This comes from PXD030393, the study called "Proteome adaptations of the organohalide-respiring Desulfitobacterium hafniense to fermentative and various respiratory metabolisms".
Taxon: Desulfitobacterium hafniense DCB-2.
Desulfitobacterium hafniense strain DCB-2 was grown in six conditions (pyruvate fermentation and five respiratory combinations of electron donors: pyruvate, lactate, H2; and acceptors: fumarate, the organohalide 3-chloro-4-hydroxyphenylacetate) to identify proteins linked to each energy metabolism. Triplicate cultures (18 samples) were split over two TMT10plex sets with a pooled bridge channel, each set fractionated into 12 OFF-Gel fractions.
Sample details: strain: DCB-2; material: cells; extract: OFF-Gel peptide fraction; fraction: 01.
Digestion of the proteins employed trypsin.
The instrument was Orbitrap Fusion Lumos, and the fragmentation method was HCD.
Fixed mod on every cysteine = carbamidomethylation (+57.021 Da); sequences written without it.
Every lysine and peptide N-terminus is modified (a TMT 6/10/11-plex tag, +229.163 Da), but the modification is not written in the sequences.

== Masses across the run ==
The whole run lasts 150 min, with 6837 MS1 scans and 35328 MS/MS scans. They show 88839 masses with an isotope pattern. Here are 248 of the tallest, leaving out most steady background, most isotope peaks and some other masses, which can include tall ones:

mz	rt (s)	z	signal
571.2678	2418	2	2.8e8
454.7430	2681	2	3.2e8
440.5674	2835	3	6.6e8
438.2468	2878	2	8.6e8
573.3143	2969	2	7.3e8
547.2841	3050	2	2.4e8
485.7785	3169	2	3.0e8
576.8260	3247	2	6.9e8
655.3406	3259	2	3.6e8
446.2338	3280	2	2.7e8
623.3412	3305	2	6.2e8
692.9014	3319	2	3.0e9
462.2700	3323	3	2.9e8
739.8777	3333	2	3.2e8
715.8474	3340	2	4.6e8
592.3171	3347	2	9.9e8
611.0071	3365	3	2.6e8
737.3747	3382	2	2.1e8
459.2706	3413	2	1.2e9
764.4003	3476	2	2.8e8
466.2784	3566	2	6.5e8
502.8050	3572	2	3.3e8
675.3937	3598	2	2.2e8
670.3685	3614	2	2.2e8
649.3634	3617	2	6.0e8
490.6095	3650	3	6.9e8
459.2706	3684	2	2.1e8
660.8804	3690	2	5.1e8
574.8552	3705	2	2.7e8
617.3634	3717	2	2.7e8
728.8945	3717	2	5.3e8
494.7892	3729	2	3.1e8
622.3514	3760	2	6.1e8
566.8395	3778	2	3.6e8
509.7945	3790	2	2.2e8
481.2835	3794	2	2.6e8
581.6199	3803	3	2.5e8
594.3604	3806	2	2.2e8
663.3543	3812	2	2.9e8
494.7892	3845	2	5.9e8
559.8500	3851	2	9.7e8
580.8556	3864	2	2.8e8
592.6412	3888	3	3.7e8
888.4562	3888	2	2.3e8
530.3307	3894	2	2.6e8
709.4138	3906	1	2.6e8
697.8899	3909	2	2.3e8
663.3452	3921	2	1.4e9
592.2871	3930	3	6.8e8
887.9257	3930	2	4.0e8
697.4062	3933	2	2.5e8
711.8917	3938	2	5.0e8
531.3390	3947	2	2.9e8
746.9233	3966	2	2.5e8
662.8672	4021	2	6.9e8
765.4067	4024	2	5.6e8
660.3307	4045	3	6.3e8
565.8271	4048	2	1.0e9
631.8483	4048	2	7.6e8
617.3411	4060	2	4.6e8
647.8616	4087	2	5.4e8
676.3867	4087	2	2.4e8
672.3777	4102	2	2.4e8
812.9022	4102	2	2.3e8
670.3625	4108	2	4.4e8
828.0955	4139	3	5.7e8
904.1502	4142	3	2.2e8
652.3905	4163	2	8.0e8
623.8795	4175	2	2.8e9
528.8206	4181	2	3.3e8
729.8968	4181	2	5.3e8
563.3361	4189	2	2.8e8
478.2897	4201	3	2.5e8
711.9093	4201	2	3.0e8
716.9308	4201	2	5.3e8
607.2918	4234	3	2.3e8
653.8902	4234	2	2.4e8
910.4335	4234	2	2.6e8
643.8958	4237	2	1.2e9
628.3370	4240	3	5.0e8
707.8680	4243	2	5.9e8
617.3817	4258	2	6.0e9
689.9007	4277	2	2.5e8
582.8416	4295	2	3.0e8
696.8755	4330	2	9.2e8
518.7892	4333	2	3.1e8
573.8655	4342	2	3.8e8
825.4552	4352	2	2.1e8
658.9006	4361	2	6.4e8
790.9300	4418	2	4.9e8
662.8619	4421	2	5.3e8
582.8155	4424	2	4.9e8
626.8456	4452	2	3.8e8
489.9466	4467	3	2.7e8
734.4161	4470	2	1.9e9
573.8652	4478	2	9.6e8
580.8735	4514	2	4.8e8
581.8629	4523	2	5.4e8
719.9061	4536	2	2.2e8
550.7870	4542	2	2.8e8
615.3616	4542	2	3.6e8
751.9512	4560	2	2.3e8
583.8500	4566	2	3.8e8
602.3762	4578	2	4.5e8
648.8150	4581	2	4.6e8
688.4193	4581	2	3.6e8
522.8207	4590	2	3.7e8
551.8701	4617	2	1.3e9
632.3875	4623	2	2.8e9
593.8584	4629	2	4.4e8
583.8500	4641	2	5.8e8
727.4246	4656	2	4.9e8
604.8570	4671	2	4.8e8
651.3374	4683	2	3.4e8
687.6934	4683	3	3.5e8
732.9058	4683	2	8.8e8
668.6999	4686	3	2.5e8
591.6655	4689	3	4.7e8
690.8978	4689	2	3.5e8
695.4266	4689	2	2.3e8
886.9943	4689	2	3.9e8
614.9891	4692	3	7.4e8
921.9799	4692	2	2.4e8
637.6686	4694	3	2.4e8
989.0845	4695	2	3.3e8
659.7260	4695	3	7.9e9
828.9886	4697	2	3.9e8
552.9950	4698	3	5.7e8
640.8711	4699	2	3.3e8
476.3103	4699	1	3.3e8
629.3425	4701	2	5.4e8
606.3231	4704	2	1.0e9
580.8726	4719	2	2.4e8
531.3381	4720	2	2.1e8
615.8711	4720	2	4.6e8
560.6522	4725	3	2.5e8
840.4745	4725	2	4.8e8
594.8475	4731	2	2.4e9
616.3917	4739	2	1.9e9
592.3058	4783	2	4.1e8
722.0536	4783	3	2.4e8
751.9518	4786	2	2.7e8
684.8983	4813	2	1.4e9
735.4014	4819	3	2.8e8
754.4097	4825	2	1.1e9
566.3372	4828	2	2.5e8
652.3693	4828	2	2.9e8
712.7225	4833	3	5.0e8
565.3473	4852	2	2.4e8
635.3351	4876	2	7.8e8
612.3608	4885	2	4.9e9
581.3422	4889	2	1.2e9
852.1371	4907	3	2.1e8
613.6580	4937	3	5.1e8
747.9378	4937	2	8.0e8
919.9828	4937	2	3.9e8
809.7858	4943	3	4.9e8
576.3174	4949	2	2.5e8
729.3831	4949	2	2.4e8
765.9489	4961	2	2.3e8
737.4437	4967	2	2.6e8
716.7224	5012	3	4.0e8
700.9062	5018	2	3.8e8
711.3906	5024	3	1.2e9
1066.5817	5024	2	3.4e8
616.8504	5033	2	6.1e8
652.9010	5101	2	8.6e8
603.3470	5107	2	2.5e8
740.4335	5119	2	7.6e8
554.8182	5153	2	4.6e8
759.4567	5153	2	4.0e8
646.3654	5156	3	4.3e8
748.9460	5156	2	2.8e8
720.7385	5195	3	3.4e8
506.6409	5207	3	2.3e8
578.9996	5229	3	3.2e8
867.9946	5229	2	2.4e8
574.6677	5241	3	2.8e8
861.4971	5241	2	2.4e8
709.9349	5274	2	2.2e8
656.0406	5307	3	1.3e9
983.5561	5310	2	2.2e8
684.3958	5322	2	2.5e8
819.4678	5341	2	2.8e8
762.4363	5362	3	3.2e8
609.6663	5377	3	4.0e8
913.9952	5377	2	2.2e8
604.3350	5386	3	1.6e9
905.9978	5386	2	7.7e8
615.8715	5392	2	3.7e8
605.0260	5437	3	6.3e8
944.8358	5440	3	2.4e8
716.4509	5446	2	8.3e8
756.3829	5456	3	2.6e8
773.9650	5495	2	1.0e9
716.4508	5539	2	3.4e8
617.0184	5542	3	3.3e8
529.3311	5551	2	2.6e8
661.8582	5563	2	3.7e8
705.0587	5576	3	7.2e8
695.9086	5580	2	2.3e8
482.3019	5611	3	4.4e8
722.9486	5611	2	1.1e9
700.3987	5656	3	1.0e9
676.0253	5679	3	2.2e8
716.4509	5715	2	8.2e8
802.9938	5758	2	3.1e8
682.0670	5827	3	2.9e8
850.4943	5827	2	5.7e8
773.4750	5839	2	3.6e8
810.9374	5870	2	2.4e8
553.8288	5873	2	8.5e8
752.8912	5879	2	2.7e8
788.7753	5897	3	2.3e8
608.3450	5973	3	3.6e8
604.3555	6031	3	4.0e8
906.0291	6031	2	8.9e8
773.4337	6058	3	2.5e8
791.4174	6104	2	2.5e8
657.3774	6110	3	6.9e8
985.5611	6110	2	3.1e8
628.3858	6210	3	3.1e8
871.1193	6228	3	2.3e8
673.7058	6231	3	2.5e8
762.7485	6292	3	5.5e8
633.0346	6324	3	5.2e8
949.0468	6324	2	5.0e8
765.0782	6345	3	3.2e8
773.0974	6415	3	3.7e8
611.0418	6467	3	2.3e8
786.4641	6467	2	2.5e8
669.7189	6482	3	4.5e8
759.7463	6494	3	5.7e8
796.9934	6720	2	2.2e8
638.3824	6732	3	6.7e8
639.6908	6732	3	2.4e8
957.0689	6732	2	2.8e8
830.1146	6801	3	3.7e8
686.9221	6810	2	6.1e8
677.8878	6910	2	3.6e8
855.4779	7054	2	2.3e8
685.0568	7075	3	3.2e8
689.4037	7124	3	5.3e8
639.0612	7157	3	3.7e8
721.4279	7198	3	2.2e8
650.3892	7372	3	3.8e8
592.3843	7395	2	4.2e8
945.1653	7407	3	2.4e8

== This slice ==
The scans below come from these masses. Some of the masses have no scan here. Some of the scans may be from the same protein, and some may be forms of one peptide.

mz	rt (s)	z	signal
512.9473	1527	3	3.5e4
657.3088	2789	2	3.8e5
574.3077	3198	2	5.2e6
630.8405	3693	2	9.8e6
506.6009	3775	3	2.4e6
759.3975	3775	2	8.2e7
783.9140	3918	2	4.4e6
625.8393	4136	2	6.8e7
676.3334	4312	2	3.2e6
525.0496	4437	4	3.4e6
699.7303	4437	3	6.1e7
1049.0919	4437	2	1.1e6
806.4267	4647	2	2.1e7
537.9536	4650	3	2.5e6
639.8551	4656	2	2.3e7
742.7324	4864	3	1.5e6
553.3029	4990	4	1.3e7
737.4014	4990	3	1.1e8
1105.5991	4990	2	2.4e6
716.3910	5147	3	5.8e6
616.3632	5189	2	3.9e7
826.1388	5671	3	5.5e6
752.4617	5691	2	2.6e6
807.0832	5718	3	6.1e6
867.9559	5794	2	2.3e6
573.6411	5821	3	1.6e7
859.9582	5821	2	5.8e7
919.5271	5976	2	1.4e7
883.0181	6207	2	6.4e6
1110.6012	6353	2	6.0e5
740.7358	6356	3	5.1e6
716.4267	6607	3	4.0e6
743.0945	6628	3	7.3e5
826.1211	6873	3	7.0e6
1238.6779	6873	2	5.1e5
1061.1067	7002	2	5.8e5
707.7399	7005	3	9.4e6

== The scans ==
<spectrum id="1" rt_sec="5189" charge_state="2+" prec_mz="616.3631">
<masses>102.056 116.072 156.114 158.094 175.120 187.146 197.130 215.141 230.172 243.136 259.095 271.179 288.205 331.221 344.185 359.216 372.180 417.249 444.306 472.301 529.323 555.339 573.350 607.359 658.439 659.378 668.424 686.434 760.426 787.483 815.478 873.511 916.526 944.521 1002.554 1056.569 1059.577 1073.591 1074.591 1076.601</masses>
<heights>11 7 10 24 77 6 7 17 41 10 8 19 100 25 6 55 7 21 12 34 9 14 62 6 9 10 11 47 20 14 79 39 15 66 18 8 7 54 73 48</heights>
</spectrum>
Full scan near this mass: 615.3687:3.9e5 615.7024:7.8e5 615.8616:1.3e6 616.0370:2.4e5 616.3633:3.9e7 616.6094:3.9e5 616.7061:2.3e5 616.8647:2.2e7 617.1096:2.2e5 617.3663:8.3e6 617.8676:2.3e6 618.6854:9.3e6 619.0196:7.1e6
Ions assigned: 288.205 is y2 | 815.478 is b5 | 175.120 is y1 | 944.521 is b6 | 573.350 is b3 | 359.216 is b1 | 686.434 is b4 | 230.172 is cleaved tag | 873.511 is y7 | 472.301 is b2 | 331.221 is a1 | 158.094 is y1-NH3 | 417.249 is y3 | 760.426 is y6 | 271.179 is y2-NH3 | 215.141 is internal IT | 916.526 is a6 | 555.339 is b3-H2O | 787.483 is a5 | 444.306 is a2 | 668.424 is b4-H2O | 102.056 is E immonium | 243.136 is internal LE | 659.378 is y5 | 658.439 is a4 | 259.095 is internal EE | 197.130 is internal IT-H2O | 372.180 is internal LEE | 187.146 is internal IT-CO | 344.185 is internal TLE | 607.359 is prec-H2O++
Plausible peptides:
- EITLEELR [99%]

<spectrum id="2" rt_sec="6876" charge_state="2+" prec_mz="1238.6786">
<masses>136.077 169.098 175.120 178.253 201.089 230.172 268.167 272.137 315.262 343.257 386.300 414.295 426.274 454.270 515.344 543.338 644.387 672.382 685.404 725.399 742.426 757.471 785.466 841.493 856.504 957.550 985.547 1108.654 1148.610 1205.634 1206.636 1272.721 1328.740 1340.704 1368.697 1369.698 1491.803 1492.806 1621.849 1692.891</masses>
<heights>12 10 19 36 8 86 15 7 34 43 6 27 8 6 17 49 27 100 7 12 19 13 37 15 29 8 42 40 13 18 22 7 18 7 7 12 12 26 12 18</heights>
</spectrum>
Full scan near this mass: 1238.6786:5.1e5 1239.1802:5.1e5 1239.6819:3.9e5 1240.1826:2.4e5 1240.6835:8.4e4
Ions assigned: 672.382 is b4 | 230.172 is cleaved tag | 543.338 is b3 | 343.257 is b1 | 985.547 is b7 | 1108.654 is y11 | 785.466 is b5 | 315.262 is a1 | 856.504 is b6 | 414.295 is b2 | 644.387 is a4 | 1206.636 is b9 iso1 | 742.426 is y7 | 175.120 is y1 | 1205.634 is b9 | 1328.740 is y13 | 515.344 is a3 | 841.493 is y8 | 268.167 is internal PAV | 757.471 is a5 | 1148.610 is b8 | 725.399 is y7-NH3 | 136.077 is Y immonium | 1491.803 is y14 | 169.098 is internal PA | 957.550 is a7 | 201.089 is internal AE | 272.137 is y2-NH3 | 1368.697 is b10 | 1340.704 is a10 | 685.404 is y6 | 386.300 is a2
Plausible peptides:
- IAEEIAEYGYPAVVGPSLVNR [99%]

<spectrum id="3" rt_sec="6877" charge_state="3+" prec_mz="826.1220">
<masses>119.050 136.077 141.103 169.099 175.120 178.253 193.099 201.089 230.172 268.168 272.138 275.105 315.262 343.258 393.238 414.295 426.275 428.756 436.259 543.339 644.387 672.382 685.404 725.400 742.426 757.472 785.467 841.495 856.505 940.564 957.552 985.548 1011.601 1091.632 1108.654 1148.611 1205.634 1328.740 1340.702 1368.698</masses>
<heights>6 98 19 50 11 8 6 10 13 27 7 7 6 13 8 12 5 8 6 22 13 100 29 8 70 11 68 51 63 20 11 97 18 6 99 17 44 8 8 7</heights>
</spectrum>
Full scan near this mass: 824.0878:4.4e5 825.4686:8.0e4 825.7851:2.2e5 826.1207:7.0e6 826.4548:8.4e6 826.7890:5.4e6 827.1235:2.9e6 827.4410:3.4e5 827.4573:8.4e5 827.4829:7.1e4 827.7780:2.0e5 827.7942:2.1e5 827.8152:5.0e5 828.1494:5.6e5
Same neutral mass as scan 2, in a different charge state and at about the same time. Recurring here: scan 2's b9, b10, y1, y6, y7, y8, y11 and y13.
Ions assigned: 672.382 is b4 | 1108.654 is y11 | 136.077 is Y immonium | 985.548 is b7 | 742.426 is y7 | 785.467 is b5 | 856.505 is b6 | 841.495 is y8 | 169.099 is internal PA | 1205.634 is b9 | 685.404 is y6 | 268.168 is internal PAV | 543.339 is b3 | 940.564 is y9 | 141.103 is internal PA-CO | 1011.601 is y10 | 1148.611 is b8 | 343.258 is b1 | 644.387 is a4 | 230.172 is cleaved tag | 414.295 is b2 | 175.120 is y1 | 957.552 is a7 | 757.472 is a5 | 201.089 is internal AE | 725.400 is y7-NH3 | 1328.740 is y13 | 1340.702 is a10 | 1368.698 is b10 | 272.138 is y2-NH3 | 315.262 is a1 | 1091.632 is y11-NH3
Plausible peptides:
- IAEEIAEYGYPAVVGPSLVNR [99%]

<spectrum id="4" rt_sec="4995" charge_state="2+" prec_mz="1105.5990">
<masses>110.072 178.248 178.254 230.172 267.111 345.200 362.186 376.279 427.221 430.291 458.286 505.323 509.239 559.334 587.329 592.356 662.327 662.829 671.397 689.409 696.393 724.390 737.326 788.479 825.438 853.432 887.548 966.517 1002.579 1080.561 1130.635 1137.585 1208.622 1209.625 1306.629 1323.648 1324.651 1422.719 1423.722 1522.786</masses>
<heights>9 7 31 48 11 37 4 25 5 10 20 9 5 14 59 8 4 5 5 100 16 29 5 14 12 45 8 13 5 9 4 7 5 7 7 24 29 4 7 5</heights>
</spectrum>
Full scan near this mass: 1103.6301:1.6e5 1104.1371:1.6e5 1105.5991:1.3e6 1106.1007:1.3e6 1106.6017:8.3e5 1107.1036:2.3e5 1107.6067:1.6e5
Ions assigned: 689.409 is y4 | 587.329 is b3 | 230.172 is cleaved tag | 853.432 is b5 | 345.200 is b1 | 724.390 is b4 | 1324.651 is b10 iso1 | 376.279 is y1 | 1323.648 is b10 | 458.286 is b2 | 696.393 is a4 | 559.334 is a3 | 788.479 is y5 | 966.517 is b6 | 825.438 is a5 | 267.111 is internal EH | 430.291 is a2 | 1080.561 is b7 | 505.323 is y2 | 110.072 is H immonium | 887.548 is y6 | 592.356 is y3 | 1137.585 is b8 | 1209.625 is b9 iso1 | 1423.722 is b11 iso1 | 1306.629 is b10-NH3 | 509.239 is internal LEHE | 662.829 is b10++ iso1 | 1002.579 is y7 | 1208.622 is b9 | 671.397 is y4-H2O | 1130.635 is y9 | 1422.719 is b11 | 662.327 is b10++
Plausible peptides:
- DLEHELNGADVVPSEK [99%]

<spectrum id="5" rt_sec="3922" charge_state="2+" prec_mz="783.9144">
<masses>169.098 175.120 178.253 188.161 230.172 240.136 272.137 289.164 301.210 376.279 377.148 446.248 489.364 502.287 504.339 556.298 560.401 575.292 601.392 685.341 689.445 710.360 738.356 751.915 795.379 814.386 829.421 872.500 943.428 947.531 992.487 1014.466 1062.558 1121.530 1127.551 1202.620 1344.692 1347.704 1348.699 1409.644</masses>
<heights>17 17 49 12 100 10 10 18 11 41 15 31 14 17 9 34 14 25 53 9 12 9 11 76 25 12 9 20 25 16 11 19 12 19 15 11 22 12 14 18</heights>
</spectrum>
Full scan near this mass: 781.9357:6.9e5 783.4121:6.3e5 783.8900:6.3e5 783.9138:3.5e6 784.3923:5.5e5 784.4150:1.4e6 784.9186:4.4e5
Ions assigned: 230.172 is cleaved tag | 751.915 is prec-CH4SO++ | 376.279 is y1 | 556.298 is b4-CH4SO | 943.428 is b7-CH4SO | 1014.466 is b8-CH4SO | 947.531 is y6 | 1127.551 is b9-CH4SO | 489.364 is y2 | 560.401 is y3 | 689.445 is y4 | 1062.558 is y7 | 814.386 is b6-CH4SO | 1202.620 is y9-CH4SO | 301.210 is b1 | 685.341 is b5-CH4SO
Plausible peptides:
- AGM[Oxidation]DEEEALK [90%]

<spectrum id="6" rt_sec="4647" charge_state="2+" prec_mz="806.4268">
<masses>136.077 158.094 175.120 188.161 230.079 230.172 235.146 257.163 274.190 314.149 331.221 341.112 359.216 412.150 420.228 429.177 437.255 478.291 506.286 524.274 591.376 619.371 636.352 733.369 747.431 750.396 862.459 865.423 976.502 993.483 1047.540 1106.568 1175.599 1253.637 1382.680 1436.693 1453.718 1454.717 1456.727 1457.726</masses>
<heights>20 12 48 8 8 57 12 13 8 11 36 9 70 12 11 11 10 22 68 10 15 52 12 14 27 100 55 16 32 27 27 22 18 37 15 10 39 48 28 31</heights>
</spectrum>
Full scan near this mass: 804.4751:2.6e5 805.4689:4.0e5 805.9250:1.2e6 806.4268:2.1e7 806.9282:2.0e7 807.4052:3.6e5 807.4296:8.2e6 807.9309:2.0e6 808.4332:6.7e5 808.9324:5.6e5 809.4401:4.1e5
Ions assigned: 750.396 is y6 | 359.216 is b1 | 506.286 is b2 | 230.172 is cleaved tag | 862.459 is b5 | 619.371 is b3 | 175.120 is y1 | 1253.637 is y10 | 331.221 is a1 | 976.502 is b6 | 993.483 is y8 | 1047.540 is b7 | 747.431 is b4 | 478.291 is a2 | 1106.568 is y9 | 136.077 is Y immonium | 1175.599 is b8 | 865.423 is y7 | 591.376 is a3 | 733.369 is y6-NH3 | 257.163 is y2-NH3 | 158.094 is y1-NH3 | 636.352 is y5 | 314.149 is internal NAQ | 429.177 is internal QDNA | 420.228 is y3-NH3 | 437.255 is y3 | 274.190 is y2 | 230.079 is internal DN
Plausible peptides:
- EFIQDNAQYVR [99%]

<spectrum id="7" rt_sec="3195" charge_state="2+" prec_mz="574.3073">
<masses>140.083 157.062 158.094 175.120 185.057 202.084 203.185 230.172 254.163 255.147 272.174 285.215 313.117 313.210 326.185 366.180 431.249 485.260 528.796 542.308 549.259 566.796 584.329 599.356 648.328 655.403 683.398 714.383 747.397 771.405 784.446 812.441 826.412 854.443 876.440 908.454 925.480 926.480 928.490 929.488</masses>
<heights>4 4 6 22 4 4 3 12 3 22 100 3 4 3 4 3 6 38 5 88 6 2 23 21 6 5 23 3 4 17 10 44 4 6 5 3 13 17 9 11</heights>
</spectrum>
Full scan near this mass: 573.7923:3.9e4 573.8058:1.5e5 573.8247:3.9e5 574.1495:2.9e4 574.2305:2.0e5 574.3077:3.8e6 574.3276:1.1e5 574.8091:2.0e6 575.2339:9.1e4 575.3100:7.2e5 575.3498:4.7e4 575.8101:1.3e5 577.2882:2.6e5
Ions assigned: 272.174 is y2 | 542.308 is prec-CH4SO++ | 812.441 is b6-CH4SO | 485.260 is b3-CH4SO | 683.398 is b5-CH4SO | 584.329 is b4-CH4SO | 175.120 is y1 | 255.147 is y2-NH3 | 599.356 is y5 | 771.405 is y7 | 230.172 is cleaved tag | 648.328 is b4 | 549.259 is b3 | 158.094 is y1-NH3 | 876.440 is b6 | 747.397 is b5 | 714.383 is y6 | 254.163 is y2-H2O
Plausible peptides:
- M[Oxidation]GDVVEPR [99%]

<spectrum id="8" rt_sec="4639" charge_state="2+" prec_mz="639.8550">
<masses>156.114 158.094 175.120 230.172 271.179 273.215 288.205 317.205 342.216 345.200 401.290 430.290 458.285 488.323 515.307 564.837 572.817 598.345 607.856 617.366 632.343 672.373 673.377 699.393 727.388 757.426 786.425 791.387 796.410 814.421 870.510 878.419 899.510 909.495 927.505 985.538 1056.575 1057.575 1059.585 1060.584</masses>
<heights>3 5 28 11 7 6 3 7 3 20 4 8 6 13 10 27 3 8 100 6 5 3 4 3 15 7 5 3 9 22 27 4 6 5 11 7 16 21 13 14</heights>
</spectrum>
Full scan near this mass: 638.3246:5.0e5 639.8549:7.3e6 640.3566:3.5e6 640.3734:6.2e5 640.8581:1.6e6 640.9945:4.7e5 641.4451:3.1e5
Ions assigned: 607.856 is prec-CH4SO++ | 175.120 is y1 | 870.510 is y8-CH4SO | 814.421 is b6-CH4SO | 345.200 is b1 | 727.388 is b5-CH4SO | 488.323 is y4 | 927.505 is b7-CH4SO | 230.172 is cleaved tag | 515.307 is b3 | 598.345 is b4-CH4SO | 430.290 is a2 | 757.426 is y7-CH4SO | 271.179 is y2-NH3 | 317.205 is a1 | 617.366 is y5 | 458.285 is b2 | 158.094 is y1-NH3 | 878.419 is b6 | 401.290 is y3 | 791.387 is b5 | 288.205 is y2
Plausible peptides:
- DLGM[Oxidation]ESLIR [99%]

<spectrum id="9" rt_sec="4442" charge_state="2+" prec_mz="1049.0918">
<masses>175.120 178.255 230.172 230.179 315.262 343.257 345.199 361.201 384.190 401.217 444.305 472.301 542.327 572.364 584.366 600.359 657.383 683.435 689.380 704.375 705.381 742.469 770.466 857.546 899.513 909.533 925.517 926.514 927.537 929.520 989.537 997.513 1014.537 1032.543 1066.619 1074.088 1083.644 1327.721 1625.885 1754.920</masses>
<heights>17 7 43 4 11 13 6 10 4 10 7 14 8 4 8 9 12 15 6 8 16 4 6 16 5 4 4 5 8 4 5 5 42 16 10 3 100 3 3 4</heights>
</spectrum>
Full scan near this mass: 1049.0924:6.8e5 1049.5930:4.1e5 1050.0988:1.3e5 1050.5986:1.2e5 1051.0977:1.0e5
Ions assigned: 1083.644 is y7 | 230.172 is cleaved tag | 1014.537 is b7 | 175.120 is y1 | 857.546 is y5 | 683.435 is internal PEKV | 472.301 is b2 | 343.257 is b1 | 657.383 is b4 | 315.262 is a1 | 401.217 is y3 | 1066.619 is y7-NH3 | 600.359 is b3 | 542.327 is y7++ | 584.366 is internal PEK | 444.305 is a2 | 770.466 is b5 | 899.513 is b6 | 997.513 is b7-NH3 | 742.469 is a5 | 909.533 is internal PEKVPE | 572.364 is a3 | 1754.920 is y13 | 384.190 is y3-NH3 | 1327.721 is y9 | 1625.885 is y12
Plausible peptides:
- LEQGIEDPEKVPER [99%]

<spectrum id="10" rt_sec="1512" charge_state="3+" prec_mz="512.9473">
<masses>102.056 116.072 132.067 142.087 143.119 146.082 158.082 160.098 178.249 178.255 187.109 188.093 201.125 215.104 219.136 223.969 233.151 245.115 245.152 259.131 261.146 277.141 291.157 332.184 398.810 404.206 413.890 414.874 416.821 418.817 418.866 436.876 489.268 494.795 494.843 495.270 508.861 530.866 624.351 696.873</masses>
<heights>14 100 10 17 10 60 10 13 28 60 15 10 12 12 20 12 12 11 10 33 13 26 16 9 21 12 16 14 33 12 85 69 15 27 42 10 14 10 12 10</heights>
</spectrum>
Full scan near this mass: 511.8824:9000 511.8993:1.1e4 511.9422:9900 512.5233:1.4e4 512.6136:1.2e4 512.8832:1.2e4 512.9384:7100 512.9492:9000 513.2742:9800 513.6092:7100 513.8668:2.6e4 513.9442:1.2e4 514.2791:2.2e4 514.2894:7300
Ions assigned: none
Plausible peptides: no reliable match

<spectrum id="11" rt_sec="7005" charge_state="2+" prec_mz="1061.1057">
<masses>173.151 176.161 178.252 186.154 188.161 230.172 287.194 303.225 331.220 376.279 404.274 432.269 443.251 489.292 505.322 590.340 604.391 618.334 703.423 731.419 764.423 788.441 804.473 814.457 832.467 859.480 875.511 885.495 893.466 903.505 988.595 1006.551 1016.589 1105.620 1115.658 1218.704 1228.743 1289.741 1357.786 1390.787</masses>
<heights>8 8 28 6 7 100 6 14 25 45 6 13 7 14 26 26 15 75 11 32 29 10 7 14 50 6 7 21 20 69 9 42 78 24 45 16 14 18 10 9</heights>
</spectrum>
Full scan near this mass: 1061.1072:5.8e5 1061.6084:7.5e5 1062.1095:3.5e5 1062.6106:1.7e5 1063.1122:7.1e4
Ions assigned: 230.172 is cleaved tag | 1016.589 is b8 | 618.334 is b4 | 903.505 is b7 | 832.467 is b6 | 376.279 is y1 | 1115.658 is b9 | 1006.551 is y6 | 731.419 is b5 | 764.423 is y4 | 505.322 is y2 | 590.340 is a4 | 331.220 is b1 | 1105.620 is y7 | 885.495 is b7-H2O | 893.466 is y5 | 1289.741 is y9 | 1218.704 is y8 | 604.391 is y3 | 814.457 is b6-H2O | 1228.743 is b10 | 489.292 is b3 | 303.225 is a1 | 432.269 is b2 | 703.423 is a5 | 1357.786 is b11 | 1390.787 is y10 | 988.595 is a8 | 804.473 is a6 | 875.511 is a7 | 404.274 is a2
Plausible peptides:
- TTGELTALVLECVEK [99%]

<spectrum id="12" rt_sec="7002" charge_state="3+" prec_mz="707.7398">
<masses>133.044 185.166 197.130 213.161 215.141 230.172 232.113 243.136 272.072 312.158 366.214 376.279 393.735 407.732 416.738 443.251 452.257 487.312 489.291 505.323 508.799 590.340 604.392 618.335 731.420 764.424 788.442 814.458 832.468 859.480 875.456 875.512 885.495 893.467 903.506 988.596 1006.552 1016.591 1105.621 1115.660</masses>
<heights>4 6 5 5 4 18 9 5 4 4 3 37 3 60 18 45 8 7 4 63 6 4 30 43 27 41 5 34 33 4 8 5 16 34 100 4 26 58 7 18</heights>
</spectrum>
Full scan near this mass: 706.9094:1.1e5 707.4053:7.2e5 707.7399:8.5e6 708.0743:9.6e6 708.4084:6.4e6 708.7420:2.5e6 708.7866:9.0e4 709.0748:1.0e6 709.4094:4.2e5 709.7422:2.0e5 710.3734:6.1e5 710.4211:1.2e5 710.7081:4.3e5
Same neutral mass as scan 11, at another charge and at about the same time. Shared peaks include that scan's b9, y1, y2, y3, y4, y5, y6 and y7.
Ions assigned: 903.506 is b7 | 505.323 is y2 | 1016.591 is b8 | 618.335 is b4 | 764.424 is y4 | 376.279 is y1 | 814.458 is b6-H2O | 893.467 is y5 | 832.468 is b6 | 604.392 is y3 | 731.420 is b5 | 1006.552 is y6 | 1115.660 is b9 | 230.172 is cleaved tag | 885.495 is b7-H2O | 875.456 is y5-H2O | 487.312 is y2-H2O | 1105.621 is y7 | 185.166 is internal LV-CO | 875.512 is a7 | 213.161 is internal LV | 243.136 is internal EL | 197.130 is internal LT-H2O | 988.596 is a8 | 489.291 is b3 | 133.044 is C(cam) immonium | 590.340 is a4 | 215.141 is internal LT
Plausible peptides:
- TTGELTALVLECVEK [99%]

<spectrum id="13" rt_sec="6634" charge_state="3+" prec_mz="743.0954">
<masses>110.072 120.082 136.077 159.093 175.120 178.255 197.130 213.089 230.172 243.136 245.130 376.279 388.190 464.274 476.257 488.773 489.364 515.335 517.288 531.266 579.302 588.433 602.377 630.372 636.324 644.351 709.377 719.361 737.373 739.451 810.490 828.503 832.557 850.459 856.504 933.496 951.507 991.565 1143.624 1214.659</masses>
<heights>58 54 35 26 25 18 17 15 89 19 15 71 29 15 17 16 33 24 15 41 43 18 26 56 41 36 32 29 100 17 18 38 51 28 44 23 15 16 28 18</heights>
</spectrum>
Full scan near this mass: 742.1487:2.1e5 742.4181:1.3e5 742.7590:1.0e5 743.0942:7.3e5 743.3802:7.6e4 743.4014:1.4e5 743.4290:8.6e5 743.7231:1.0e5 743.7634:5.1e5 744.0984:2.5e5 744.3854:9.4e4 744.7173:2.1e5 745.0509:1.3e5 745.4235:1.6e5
Ions assigned: 230.172 is cleaved tag | 376.279 is y1 | 110.072 is H immonium | 120.082 is F immonium | 832.557 is y5 | 856.504 is b6 | 531.266 is b3 | 644.351 is b4 | 489.364 is y2 | 159.093 is W immonium | 588.433 is y3
Plausible peptides:
- DADIVIWSEHPFVLK [99%]

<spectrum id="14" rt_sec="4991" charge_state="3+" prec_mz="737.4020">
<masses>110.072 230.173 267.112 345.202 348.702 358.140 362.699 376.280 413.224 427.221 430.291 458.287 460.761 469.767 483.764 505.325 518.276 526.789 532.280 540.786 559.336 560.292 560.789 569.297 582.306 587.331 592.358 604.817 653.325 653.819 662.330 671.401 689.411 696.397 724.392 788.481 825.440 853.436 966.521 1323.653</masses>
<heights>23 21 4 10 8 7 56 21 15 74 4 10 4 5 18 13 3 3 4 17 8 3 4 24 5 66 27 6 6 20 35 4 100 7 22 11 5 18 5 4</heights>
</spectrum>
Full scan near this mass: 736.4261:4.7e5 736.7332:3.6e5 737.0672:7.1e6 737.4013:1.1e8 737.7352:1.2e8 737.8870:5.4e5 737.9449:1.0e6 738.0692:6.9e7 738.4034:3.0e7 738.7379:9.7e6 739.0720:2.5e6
The same neutral mass as scan 4, in a different charge state and at about the same time. Shared peaks include scan 4's b6, b10, b10++, y1, y2, y3, y4 and y5.
Ions assigned: 689.411 is y4 | 427.221 is b5++ | 587.331 is b3 | 362.699 is b4++ | 662.330 is b10++ | 592.358 is y3 | 569.297 is b8++ | 110.072 is H immonium | 724.392 is b4 | 230.173 is cleaved tag | 376.280 is y1 | 653.819 is b10-NH3++ | 853.436 is b5 | 483.764 is b6++ | 540.786 is b7++ | 505.325 is y2 | 788.481 is y5 | 345.202 is b1 | 458.287 is b2 | 559.336 is a3 | 696.397 is a4 | 358.140 is internal NGAD | 604.817 is b9++ | 653.325 is b10-H2O++ | 966.521 is b6 | 825.440 is a5 | 671.401 is y4-H2O | 267.112 is internal EH | 560.789 is b8-NH3++ | 1323.653 is b10 | 430.291 is a2 | 560.292 is b8-H2O++
Plausible peptides:
- DLEHELNGADVVPSEK [99%]

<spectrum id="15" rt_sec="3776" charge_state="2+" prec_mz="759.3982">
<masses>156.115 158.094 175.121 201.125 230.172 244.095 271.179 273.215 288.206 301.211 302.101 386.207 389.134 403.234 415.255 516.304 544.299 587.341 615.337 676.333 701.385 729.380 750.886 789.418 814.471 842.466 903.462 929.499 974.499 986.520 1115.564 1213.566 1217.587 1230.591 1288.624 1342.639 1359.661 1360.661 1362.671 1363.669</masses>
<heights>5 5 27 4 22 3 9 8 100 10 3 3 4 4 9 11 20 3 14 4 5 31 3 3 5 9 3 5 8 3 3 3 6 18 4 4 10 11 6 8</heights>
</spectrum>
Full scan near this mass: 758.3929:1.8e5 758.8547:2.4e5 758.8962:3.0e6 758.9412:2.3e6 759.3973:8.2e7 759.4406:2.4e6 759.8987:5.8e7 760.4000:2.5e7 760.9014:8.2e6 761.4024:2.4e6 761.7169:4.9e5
Ions assigned: 288.206 is y2 | 729.380 is b5 | 175.121 is y1 | 230.172 is cleaved tag | 544.299 is b3 | 1230.591 is b10 | 615.337 is b4 | 516.304 is a3 | 301.211 is b1 | 842.466 is b6 | 415.255 is b2 | 271.179 is y2-NH3 | 974.499 is y9 | 273.215 is a1 | 1217.587 is y11 | 929.499 is b7 | 158.094 is y1-NH3 | 814.471 is a6 | 701.385 is a5 | 201.125 is internal LS | 389.134 is internal SGED | 403.234 is y3 | 676.333 is y6 | 587.341 is a4 | 1213.566 is b10-NH3 | 750.886 is prec-NH3++ | 1115.564 is b9 | 903.462 is y8 | 302.101 is internal GED | 986.520 is b8 | 789.418 is y7 | 244.095 is internal NE | 386.207 is y3-NH3
Plausible peptides:
- ANEANLSGEDIR [99%]

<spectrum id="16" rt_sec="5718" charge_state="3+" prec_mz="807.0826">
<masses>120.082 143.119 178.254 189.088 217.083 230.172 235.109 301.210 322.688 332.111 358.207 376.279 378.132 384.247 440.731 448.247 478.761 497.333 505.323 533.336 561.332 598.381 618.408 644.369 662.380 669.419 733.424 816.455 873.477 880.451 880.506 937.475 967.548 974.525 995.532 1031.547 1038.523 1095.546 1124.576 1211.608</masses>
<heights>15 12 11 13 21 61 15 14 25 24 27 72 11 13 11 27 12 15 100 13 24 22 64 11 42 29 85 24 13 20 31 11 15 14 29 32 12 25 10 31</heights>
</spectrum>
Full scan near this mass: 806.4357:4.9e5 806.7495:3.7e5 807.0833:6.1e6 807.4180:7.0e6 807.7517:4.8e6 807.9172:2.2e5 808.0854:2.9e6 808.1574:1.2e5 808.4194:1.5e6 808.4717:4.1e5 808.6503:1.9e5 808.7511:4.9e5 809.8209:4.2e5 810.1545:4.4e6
Ions assigned: 505.323 is y2 | 733.424 is b5 | 376.279 is y1 | 618.408 is y3 | 230.172 is cleaved tag | 662.380 is b4 | 1031.547 is b9-CH4SO | 880.506 is y5 | 1211.608 is y8 | 995.532 is y6 | 669.419 is b5-CH4SO | 448.247 is b2 | 1095.546 is b9 | 816.455 is b6-CH4SO | 561.332 is b3 | 332.111 is internal SED | 598.381 is b4-CH4SO | 217.083 is internal SE | 880.451 is b6 | 120.082 is F immonium | 497.333 is b3-CH4SO | 301.210 is b1 | 974.525 is b8-CH4SO | 533.336 is a3 | 189.088 is internal SE-CO | 873.477 is b7-CH4SO | 384.247 is b2-CH4SO | 1038.523 is b8 | 937.475 is b7 | 378.132 is internal DFD | 644.369 is b4-H2O | 1124.576 is y7
Plausible peptides:
- AM[Oxidation]ITAM[Oxidation]GTGISEDFDIEK [99%]

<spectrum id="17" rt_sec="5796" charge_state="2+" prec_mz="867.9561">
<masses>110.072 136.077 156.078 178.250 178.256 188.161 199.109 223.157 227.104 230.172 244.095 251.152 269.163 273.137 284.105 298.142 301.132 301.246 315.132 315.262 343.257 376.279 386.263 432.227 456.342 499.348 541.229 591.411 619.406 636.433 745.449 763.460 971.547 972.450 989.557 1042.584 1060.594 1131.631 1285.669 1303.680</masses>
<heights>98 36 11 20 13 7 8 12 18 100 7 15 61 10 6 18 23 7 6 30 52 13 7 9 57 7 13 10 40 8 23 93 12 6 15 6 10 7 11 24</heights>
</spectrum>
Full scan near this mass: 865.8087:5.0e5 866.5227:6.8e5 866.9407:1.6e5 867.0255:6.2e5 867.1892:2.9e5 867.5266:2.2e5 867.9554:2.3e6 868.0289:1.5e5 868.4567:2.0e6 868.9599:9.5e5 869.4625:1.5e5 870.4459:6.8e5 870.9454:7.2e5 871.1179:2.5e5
Ions assigned: none
Plausible peptides: no reliable match

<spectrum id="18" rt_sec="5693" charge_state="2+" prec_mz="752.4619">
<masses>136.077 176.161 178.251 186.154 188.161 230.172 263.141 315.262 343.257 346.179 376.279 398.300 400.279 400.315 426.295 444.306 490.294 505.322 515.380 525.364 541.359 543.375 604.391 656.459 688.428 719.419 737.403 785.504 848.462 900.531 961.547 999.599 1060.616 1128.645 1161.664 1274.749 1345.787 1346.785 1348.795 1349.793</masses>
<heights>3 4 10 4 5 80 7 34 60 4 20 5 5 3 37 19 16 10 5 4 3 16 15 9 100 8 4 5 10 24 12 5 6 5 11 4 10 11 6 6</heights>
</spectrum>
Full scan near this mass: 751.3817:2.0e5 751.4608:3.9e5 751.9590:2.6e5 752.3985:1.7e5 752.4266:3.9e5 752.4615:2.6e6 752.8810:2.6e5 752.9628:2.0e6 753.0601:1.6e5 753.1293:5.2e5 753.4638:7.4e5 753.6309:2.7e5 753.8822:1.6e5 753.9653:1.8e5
Ions assigned: 230.172 is cleaved tag | 343.257 is b1 | 426.295 is b2-H2O | 315.262 is a1 | 900.531 is b6 | 376.279 is y1 | 444.306 is b2 | 543.375 is b3 | 604.391 is y3 | 961.547 is y6 | 1161.664 is y8 | 848.462 is y5 | 505.322 is y2 | 656.459 is b4 | 719.419 is y4 | 1060.616 is y7 | 785.504 is b5 | 999.599 is b7 | 1128.645 is b8 | 515.380 is a3 | 525.364 is b3-H2O
Plausible peptides:
- LTVIEDVEK [99%]

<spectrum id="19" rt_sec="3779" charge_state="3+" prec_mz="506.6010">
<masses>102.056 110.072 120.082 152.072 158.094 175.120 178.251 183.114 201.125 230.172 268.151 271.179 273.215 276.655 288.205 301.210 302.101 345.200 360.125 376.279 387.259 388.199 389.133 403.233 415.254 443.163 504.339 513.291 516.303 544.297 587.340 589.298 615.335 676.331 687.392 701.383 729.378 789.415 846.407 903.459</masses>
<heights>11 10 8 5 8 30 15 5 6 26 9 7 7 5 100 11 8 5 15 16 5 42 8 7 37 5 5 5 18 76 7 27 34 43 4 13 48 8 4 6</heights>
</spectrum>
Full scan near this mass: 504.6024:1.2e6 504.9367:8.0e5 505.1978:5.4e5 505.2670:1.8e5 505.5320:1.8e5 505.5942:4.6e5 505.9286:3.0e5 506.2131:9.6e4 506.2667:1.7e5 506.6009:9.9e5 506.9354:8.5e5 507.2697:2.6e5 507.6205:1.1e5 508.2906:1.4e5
The same neutral mass as scan 15, at another charge and at about the same time. Recurring here: scan 15's b4, b5, y1, y2, y3, y6, y7 and y8.
Ions assigned: 288.205 is y2 | 544.297 is b3 | 729.378 is b5 | 676.331 is y6 | 415.254 is b2 | 615.335 is b4 | 175.120 is y1 | 589.298 is y5 | 230.172 is cleaved tag | 516.303 is a3 | 701.383 is a5 | 102.056 is E immonium | 301.210 is b1 | 158.094 is y1-NH3 | 302.101 is internal GED | 789.415 is y7 | 389.133 is internal SGED | 271.179 is y2-NH3 | 587.340 is a4 | 273.215 is a1 | 403.233 is y3 | 903.459 is y8 | 201.125 is internal LS | 387.259 is a2 | 183.114 is internal LS-H2O
Plausible peptides:
- ANEANLSGEDIR [99%]

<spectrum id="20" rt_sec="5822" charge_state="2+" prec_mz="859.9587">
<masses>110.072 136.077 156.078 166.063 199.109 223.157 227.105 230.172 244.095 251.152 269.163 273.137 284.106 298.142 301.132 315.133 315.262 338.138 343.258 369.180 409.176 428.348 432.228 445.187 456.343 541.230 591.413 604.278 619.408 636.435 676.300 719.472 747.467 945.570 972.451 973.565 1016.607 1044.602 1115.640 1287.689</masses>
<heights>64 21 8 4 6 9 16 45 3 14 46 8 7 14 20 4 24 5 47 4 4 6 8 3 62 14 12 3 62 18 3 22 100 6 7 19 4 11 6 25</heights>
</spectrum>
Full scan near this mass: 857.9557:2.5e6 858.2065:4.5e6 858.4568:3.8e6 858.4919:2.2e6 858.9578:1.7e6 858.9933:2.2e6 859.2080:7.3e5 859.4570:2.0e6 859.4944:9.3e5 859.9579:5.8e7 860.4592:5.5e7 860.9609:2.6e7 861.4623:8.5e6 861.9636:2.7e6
Ions assigned: 747.467 is b4 | 110.072 is H immonium | 619.408 is b3 | 456.343 is b2 | 343.258 is b1 | 269.163 is y2 | 230.172 is cleaved tag | 1287.689 is b10 | 315.262 is a1 | 719.472 is a4 | 136.077 is Y immonium | 301.132 is internal YH | 973.565 is b6 | 227.105 is internal PE | 298.142 is internal PEA | 541.230 is internal PEAAGD | 251.152 is y2-H2O | 591.413 is a3 | 1044.602 is b7 | 273.137 is internal YH-CO | 432.228 is y3 | 972.451 is y9 | 199.109 is internal PE-CO | 945.570 is a6 | 428.348 is a2 | 1115.640 is b8 | 369.180 is internal PEAA | 315.133 is internal AAGD | 1016.607 is a7 | 244.095 is internal AGD | 604.278 is y5
Plausible peptides:
- ILYQPEAAGDYHL [99%]

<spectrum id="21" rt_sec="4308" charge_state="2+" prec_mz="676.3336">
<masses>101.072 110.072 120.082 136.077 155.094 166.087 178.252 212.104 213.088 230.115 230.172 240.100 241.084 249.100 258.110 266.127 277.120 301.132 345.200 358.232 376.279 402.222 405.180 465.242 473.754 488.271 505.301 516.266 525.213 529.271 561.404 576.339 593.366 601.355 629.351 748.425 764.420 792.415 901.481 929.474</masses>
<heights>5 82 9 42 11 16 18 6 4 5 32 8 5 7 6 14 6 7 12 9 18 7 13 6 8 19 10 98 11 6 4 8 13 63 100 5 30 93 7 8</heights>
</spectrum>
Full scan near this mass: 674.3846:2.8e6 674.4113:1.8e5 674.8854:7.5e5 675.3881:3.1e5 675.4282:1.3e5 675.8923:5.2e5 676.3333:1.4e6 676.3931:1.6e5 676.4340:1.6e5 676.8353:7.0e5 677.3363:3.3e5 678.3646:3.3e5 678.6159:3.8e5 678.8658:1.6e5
Ions assigned: 629.351 is b4 | 516.266 is b3 | 792.415 is b5 | 110.072 is H immonium | 601.355 is a4 | 136.077 is Y immonium | 230.172 is cleaved tag | 764.420 is a5 | 488.271 is a3 | 166.087 is y1 | 266.127 is internal HQ | 405.180 is y3-H2O | 345.200 is b1 | 120.082 is F immonium | 929.474 is b6 | 240.100 is internal QE-H2O | 301.132 is internal YH | 402.222 is b2 | 901.481 is a6 | 465.242 is b6++ | 277.120 is y2-H2O | 258.110 is internal QE | 529.271 is b7++ | 230.115 is internal QE-CO | 101.072 is Q immonium
Plausible peptides:
- DGNIYHQEF [99%]

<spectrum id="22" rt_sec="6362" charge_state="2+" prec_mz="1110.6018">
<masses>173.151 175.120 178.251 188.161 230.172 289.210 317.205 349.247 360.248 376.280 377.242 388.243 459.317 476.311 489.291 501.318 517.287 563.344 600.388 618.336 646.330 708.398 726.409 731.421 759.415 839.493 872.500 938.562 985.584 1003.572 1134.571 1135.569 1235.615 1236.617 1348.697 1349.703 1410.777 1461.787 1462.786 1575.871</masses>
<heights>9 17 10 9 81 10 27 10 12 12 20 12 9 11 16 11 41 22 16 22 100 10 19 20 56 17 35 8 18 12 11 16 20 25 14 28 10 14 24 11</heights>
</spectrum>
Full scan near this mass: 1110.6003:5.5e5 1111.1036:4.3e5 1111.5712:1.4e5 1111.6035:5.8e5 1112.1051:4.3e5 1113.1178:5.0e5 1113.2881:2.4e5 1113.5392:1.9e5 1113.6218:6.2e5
Ions assigned: 646.330 is b4 | 230.172 is cleaved tag | 759.415 is b5 | 517.287 is b3 | 872.500 is b6 | 317.205 is b1 | 1236.617 is y12 iso1 | 1462.786 is y14 iso1 | 618.336 is a4 | 1235.615 is y12 | 731.421 is a5 | 985.584 is b7 | 175.120 is y1 | 489.291 is a3 | 600.388 is y6 | 1348.697 is y13 | 1461.787 is y14 | 388.243 is b2 | 360.248 is a2 | 1134.571 is y11 | 501.318 is y5 | 289.210 is a1
Plausible peptides:
- SAEEIILTSTGCEVLGVGR [99%]

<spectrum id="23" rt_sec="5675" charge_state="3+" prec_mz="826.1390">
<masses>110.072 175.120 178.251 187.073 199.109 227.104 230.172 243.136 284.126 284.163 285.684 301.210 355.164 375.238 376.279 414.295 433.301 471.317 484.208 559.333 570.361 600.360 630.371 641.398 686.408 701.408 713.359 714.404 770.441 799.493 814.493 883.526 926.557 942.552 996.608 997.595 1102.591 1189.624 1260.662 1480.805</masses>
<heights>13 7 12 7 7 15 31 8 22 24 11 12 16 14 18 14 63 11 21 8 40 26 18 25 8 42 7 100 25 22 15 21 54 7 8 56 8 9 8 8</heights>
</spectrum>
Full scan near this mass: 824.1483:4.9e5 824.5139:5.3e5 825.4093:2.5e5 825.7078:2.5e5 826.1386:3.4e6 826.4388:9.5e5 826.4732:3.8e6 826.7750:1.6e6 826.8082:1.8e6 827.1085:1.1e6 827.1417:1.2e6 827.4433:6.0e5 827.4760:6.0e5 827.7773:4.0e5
Ions assigned: 714.404 is b5 | 433.301 is y2 | 997.595 is b8 | 926.557 is b7 | 570.361 is y3 | 230.172 is cleaved tag | 600.360 is b4 | 770.441 is y5 | 641.398 is y4 | 284.126 is internal PEG | 484.208 is internal PEGAE | 883.526 is y6 | 376.279 is y1 | 355.164 is internal APEG | 227.104 is internal PE | 414.295 is b2 | 110.072 is H immonium | 301.210 is b1 | 471.317 is b3 | 285.684 is y3++ | 243.136 is internal EI | 686.408 is a5 | 996.608 is y7 | 1480.805 is b13 | 199.109 is internal PE-CO | 187.073 is internal GE
Plausible peptides:
- ALGENLVAPEGAEIIEAHGK [99%]

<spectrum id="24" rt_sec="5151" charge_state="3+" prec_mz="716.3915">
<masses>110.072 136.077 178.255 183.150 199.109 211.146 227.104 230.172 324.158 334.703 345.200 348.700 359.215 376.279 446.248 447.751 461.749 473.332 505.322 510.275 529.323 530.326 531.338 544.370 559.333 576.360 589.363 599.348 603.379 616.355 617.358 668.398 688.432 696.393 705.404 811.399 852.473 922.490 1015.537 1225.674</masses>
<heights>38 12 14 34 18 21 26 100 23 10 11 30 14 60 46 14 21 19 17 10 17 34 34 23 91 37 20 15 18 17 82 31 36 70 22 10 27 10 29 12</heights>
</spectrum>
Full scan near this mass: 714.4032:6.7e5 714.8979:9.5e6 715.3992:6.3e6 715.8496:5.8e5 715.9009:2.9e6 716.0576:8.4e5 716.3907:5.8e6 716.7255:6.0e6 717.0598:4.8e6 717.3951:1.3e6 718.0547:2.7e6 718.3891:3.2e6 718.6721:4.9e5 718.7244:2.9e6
Ions assigned: 230.172 is cleaved tag | 559.333 is b3 | 696.393 is b4 | 376.279 is y1 | 446.248 is b2 | 110.072 is H immonium | 576.360 is y3 | 183.150 is internal PI-CO | 531.338 is a3 | 668.398 is a4 | 348.700 is b4++ | 1015.537 is y6 | 852.473 is y5 | 227.104 is internal PE | 324.158 is internal PEP | 705.404 is y4 | 461.749 is b6++ | 211.146 is internal PI | 199.109 is internal PE-CO | 505.322 is y2 | 359.215 is b1 | 136.077 is Y immonium | 1225.674 is y8 | 922.490 is b6 | 510.275 is b7++
Plausible peptides:
- ESLHPEPIYFEAEK [99%]

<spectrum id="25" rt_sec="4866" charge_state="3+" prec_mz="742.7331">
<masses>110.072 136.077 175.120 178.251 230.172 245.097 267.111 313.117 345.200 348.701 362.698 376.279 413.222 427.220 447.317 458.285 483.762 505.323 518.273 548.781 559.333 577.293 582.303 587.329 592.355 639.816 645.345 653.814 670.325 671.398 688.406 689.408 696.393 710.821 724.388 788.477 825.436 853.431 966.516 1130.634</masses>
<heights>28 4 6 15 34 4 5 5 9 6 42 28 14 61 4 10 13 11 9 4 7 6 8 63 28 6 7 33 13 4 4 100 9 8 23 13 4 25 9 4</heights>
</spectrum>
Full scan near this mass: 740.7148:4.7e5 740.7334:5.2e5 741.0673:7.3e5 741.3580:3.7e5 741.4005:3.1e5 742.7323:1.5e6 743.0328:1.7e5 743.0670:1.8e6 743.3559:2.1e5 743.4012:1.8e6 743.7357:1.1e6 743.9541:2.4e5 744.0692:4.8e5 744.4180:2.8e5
Ions assigned: none
Plausible peptides: unassigned

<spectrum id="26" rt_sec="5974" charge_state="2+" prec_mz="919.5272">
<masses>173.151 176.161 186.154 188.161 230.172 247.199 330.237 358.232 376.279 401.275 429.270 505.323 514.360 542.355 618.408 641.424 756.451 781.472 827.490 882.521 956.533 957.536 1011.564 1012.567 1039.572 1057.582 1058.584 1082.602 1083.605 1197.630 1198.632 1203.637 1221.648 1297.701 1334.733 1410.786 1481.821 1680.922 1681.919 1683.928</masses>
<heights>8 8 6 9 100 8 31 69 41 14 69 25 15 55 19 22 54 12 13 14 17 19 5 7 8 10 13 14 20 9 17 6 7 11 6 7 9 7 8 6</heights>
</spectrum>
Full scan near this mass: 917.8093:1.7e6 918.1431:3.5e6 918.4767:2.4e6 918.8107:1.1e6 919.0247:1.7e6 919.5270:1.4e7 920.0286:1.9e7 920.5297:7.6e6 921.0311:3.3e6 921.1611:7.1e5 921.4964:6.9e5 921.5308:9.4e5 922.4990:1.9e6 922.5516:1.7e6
Ions assigned: 230.172 is cleaved tag | 358.232 is b1 | 429.270 is b2 | 542.355 is b3 | 756.451 is b5 | 376.279 is y1 | 330.237 is a1 | 505.323 is y2 | 641.424 is b4 | 618.408 is y3 | 957.536 is b7 iso1 | 956.533 is b7 | 514.360 is a3 | 401.275 is a2 | 1082.602 is y7 | 882.521 is y5 | 1058.584 is b8 iso1 | 827.490 is b6 | 781.472 is y4 | 1057.582 is b8 | 1197.630 is y8 | 1039.572 is b8-H2O | 1011.564 is y6
Plausible peptides:
- QALVDAETYLEK [99%]

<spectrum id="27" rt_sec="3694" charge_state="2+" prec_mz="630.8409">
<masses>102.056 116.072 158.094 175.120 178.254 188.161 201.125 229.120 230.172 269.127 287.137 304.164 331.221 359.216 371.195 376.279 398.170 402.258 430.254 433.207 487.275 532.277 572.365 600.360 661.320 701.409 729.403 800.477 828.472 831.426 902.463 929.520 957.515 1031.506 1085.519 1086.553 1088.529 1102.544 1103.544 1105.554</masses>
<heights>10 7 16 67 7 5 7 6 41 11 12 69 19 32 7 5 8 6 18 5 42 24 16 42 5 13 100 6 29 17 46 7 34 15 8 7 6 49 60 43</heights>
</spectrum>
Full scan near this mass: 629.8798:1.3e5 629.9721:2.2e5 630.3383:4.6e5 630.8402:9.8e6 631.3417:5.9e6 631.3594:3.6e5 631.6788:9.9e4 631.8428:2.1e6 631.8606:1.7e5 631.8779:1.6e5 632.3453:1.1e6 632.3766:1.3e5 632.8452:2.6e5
Ions assigned: 729.403 is b5 | 304.164 is y2 | 175.120 is y1 | 902.463 is y8 | 487.275 is b3 | 600.360 is b4 | 230.172 is cleaved tag | 957.515 is b7 | 359.216 is b1 | 828.472 is b6 | 532.277 is y4 | 331.221 is a1 | 430.254 is b2 | 831.426 is y7 | 572.365 is a4 | 158.094 is y1-NH3 | 701.409 is a5 | 287.137 is y2-NH3 | 102.056 is E immonium | 201.125 is internal EV-CO | 1086.553 is b8 | 929.520 is a7 | 371.195 is internal AGIE | 402.258 is a2 | 229.120 is internal EV | 800.477 is a6 | 433.207 is y3 | 661.320 is y5
Plausible peptides:
- EAGIEVEER [99%]

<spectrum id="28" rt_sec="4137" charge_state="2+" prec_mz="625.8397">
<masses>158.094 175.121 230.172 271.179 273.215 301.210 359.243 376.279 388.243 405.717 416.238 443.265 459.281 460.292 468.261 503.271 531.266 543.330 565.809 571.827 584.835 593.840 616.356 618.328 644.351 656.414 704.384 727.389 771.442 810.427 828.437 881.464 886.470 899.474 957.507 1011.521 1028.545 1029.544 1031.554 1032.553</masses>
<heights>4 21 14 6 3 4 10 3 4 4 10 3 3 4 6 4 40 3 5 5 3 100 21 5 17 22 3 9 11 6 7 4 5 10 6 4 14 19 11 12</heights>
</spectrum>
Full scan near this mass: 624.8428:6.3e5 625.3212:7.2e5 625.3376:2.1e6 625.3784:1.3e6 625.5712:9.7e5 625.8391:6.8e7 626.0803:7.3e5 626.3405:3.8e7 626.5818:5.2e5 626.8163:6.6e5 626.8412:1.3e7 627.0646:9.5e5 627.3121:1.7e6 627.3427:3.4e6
Ions assigned: 593.840 is prec-CH4SO++ | 531.266 is b3 | 656.414 is y6-CH4SO | 616.356 is a4 | 175.121 is y1 | 644.351 is b4 | 230.172 is cleaved tag | 771.442 is y7-CH4SO | 899.474 is b7-CH4SO | 416.238 is b2 | 359.243 is y3 | 727.389 is b5-CH4SO | 828.437 is b6-CH4SO | 271.179 is y2-NH3 | 886.470 is y8-CH4SO | 503.271 is a3 | 158.094 is y1-NH3 | 301.210 is b1 | 388.243 is a2 | 460.292 is y4 | 273.215 is a1 | 443.265 is y4-NH3 | 543.330 is y5-CH4SO
Plausible peptides:
- ADDIM[Oxidation]TAIR [99%]

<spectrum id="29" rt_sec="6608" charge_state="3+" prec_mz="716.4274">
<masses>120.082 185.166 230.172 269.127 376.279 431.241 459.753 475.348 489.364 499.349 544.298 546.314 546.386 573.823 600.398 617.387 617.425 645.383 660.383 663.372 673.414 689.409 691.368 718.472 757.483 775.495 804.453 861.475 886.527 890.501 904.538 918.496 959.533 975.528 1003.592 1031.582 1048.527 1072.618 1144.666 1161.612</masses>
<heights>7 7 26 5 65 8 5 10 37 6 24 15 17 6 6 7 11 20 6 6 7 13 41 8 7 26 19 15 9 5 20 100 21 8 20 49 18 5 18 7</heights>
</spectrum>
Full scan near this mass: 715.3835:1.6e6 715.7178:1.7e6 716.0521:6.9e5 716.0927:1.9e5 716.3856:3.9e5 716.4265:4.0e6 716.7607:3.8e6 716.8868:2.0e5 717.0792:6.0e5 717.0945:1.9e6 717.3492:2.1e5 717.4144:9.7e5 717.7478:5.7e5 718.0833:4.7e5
Ions assigned: 918.496 is b7 | 376.279 is y1 | 1031.582 is b8 | 691.368 is b4 | 489.364 is y2 | 775.495 is y5 | 230.172 is cleaved tag | 544.298 is b3 | 904.538 is y6 | 1003.592 is a8 | 804.453 is b5 | 1144.666 is b9 | 861.475 is b6 | 617.425 is y3 | 886.527 is y6-H2O | 718.472 is y4 | 120.082 is F immonium | 757.483 is y5-H2O | 663.372 is a4 | 600.398 is y3-NH3 | 890.501 is a7
Plausible peptides:
- GQEFIGGILVEGTQIK [99%]
Probably mixed in: AVVM[Oxidation]SEEGLLDTLAVK/3 at m/z 717.08, with 475.348 is y2 | 499.349 is b3 | 546.386 is y3 | 1048.527 is b8 | 1161.612 is b9

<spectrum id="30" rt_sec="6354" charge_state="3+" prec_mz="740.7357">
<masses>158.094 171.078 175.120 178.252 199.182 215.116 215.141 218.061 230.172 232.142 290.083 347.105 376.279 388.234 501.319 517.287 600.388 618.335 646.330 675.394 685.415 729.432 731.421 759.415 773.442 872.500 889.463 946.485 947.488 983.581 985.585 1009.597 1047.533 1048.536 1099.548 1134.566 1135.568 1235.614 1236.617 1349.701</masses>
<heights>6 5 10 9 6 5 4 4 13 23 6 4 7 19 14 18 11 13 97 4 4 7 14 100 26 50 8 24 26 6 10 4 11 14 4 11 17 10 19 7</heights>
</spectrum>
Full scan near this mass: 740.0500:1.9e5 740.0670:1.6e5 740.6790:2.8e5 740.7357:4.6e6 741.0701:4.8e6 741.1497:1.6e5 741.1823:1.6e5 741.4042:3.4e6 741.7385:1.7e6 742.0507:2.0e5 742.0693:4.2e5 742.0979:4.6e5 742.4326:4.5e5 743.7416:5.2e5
The same neutral mass as scan 22, at another charge and at about the same time. Recurring here: that scan's b5, b6, b7, y1, y5, y6, y11 and y12.
Ions assigned: 759.415 is b5 | 646.330 is b4 | 872.500 is b6 | 947.488 is y9 iso1 | 946.485 is y9 | 232.142 is y2 | 388.234 is y4 | 517.287 is b3 | 501.319 is y5 | 1048.536 is y10 iso1 | 731.421 is a5 | 230.172 is cleaved tag | 618.335 is a4 | 600.388 is y6 | 1134.566 is y11 | 1047.533 is y10 | 1235.614 is y12 | 985.585 is b7 | 175.120 is y1 | 889.463 is y8 | 729.432 is y7 | 158.094 is y1-NH3 | 290.083 is internal CE | 215.116 is y2-NH3 | 347.105 is internal GCE | 218.061 is internal GC | 215.141 is internal LT
Plausible peptides:
- SAEEIILTSTGCEVLGVGR [99%]

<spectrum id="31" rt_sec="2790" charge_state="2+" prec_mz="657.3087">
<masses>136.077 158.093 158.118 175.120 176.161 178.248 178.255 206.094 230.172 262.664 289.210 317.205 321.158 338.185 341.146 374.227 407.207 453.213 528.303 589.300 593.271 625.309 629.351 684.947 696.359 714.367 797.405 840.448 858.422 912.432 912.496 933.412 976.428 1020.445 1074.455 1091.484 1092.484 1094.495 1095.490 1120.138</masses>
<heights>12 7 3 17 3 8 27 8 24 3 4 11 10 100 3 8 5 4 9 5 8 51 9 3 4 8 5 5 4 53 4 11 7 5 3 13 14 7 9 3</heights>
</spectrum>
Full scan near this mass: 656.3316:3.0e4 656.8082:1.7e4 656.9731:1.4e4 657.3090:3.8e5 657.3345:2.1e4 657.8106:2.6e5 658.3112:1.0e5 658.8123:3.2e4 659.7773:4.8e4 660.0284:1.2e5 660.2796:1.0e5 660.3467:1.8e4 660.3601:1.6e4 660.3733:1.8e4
Ions assigned: 338.185 is y2 | 912.432 is b8-CH4SO | 625.309 is prec-CH4SO++ | 230.172 is cleaved tag | 175.120 is y1 | 136.077 is Y immonium | 317.205 is b1 | 933.412 is y9-CH4SO | 321.158 is y2-NH3 | 528.303 is b4 | 714.367 is b6 | 593.271 is y5-CH4SO | 374.227 is b2 | 158.093 is y1-NH3 | 976.428 is b8 | 797.405 is b7-CH4SO | 453.213 is y3 | 289.210 is a1 | 696.359 is b6-H2O | 341.146 is internal GPGE
Plausible peptides:
- SGPGEGM[Oxidation]DYR [99%]

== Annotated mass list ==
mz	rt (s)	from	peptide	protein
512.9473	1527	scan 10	not assigned	-
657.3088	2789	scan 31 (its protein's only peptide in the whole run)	SGPGEGM[Oxidation]DYR	Transcriptional regulator, CdaR (B8G125) (rests on one peptide)
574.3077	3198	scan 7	M[Oxidation]GDVVEPR	gyrB
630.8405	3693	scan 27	EAGIEVEER	D-amino-acid transaminase (B8FVN2)
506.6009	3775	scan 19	ANEANLSGEDIR	gyrB
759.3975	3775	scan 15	ANEANLSGEDIR	gyrB
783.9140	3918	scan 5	AGM[Oxidation]DEEEALK	Amidohydrolase (B8G2C7)
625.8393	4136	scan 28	ADDIM[Oxidation]TAIR	Amidohydrolase (B8G2C7)
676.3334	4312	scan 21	DGNIYHQEF	gyrB
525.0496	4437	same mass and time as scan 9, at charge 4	LEQGIEDPEKVPER	Amidohydrolase (B8G2C7)
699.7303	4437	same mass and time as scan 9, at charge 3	LEQGIEDPEKVPER	Amidohydrolase (B8G2C7)
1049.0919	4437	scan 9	LEQGIEDPEKVPER	Amidohydrolase (B8G2C7)
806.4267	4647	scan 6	EFIQDNAQYVR	gyrB
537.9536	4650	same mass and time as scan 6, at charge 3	EFIQDNAQYVR	gyrB
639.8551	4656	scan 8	DLGM[Oxidation]ESLIR	Amidohydrolase (B8G2C7)
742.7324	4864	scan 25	not assigned	-
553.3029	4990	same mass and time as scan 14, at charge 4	DLEHELNGADVVPSEK	GreA/GreB family elongation factor (B8G0E1)
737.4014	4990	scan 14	DLEHELNGADVVPSEK	GreA/GreB family elongation factor (B8G0E1)
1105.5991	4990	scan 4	DLEHELNGADVVPSEK	GreA/GreB family elongation factor (B8G0E1)
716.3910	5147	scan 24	ESLHPEPIYFEAEK	gyrB
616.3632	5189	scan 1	EITLEELR	D-amino-acid transaminase (B8FVN2)
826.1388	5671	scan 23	ALGENLVAPEGAEIIEAHGK	Amidohydrolase (B8G2C7)
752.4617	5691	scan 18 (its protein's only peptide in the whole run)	LTVIEDVEK	DUF4309 domain-containing protein (B8FS39) (rests on one peptide)
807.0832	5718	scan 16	AM[Oxidation]ITAM[Oxidation]GTGISEDFDIEK	gyrB
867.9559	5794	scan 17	not assigned	-
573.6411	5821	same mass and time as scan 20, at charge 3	ILYQPEAAGDYHL	GreA/GreB family elongation factor (B8G0E1)
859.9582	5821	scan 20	ILYQPEAAGDYHL	GreA/GreB family elongation factor (B8G0E1)
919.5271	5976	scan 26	QALVDAETYLEK	Amidohydrolase (B8G2C7)
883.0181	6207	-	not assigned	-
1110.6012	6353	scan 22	SAEEIILTSTGCEVLGVGR	D-amino-acid transaminase (B8FVN2)
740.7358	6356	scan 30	SAEEIILTSTGCEVLGVGR	D-amino-acid transaminase (B8FVN2)
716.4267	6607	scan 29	GQEFIGGILVEGTQIK	Amidohydrolase (B8G2C7)
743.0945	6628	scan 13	DADIVIWSEHPFVLK	Amidohydrolase (B8G2C7)
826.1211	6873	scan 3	IAEEIAEYGYPAVVGPSLVNR	Amidohydrolase (B8G2C7)
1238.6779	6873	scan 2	IAEEIAEYGYPAVVGPSLVNR	Amidohydrolase (B8G2C7)
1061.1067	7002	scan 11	TTGELTALVLECVEK	D-amino-acid transaminase (B8FVN2)
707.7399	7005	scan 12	TTGELTALVLECVEK	D-amino-acid transaminase (B8FVN2)

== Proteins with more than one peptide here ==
- Scans 1, 11, 12, 22, 27 and 30: 4 peptides of D-amino-acid transaminase (Dhaf_4429, B8FVN2). These scans cover residues 70-84 and 225-260 of its 295 residues.
- Scans 2, 3, 5, 8, 9, 13, 23, 26, 28 and 29: 9 peptides of Amidohydrolase (Dhaf_1389, B8G2C7). These scans cover residues 19-54, 183-217, 232-240, 260-280, 327-336 and 360-374 of its 389 residues.
- Scans 4, 14 and 20: 2 peptides of GreA/GreB family elongation factor (Dhaf_4883, B8G0E1). These scans cover residues 36-51 and 126-138 of its 138 residues.
- Scans 6, 7, 15, 16, 19, 21 and 24: 6 peptides of DNA gyrase subunit B (gyrB, B8FXX0). These scans cover residues 147-155, 245-258, 316-327, 480-497, 621-628 and 630-640 of its 644 residues.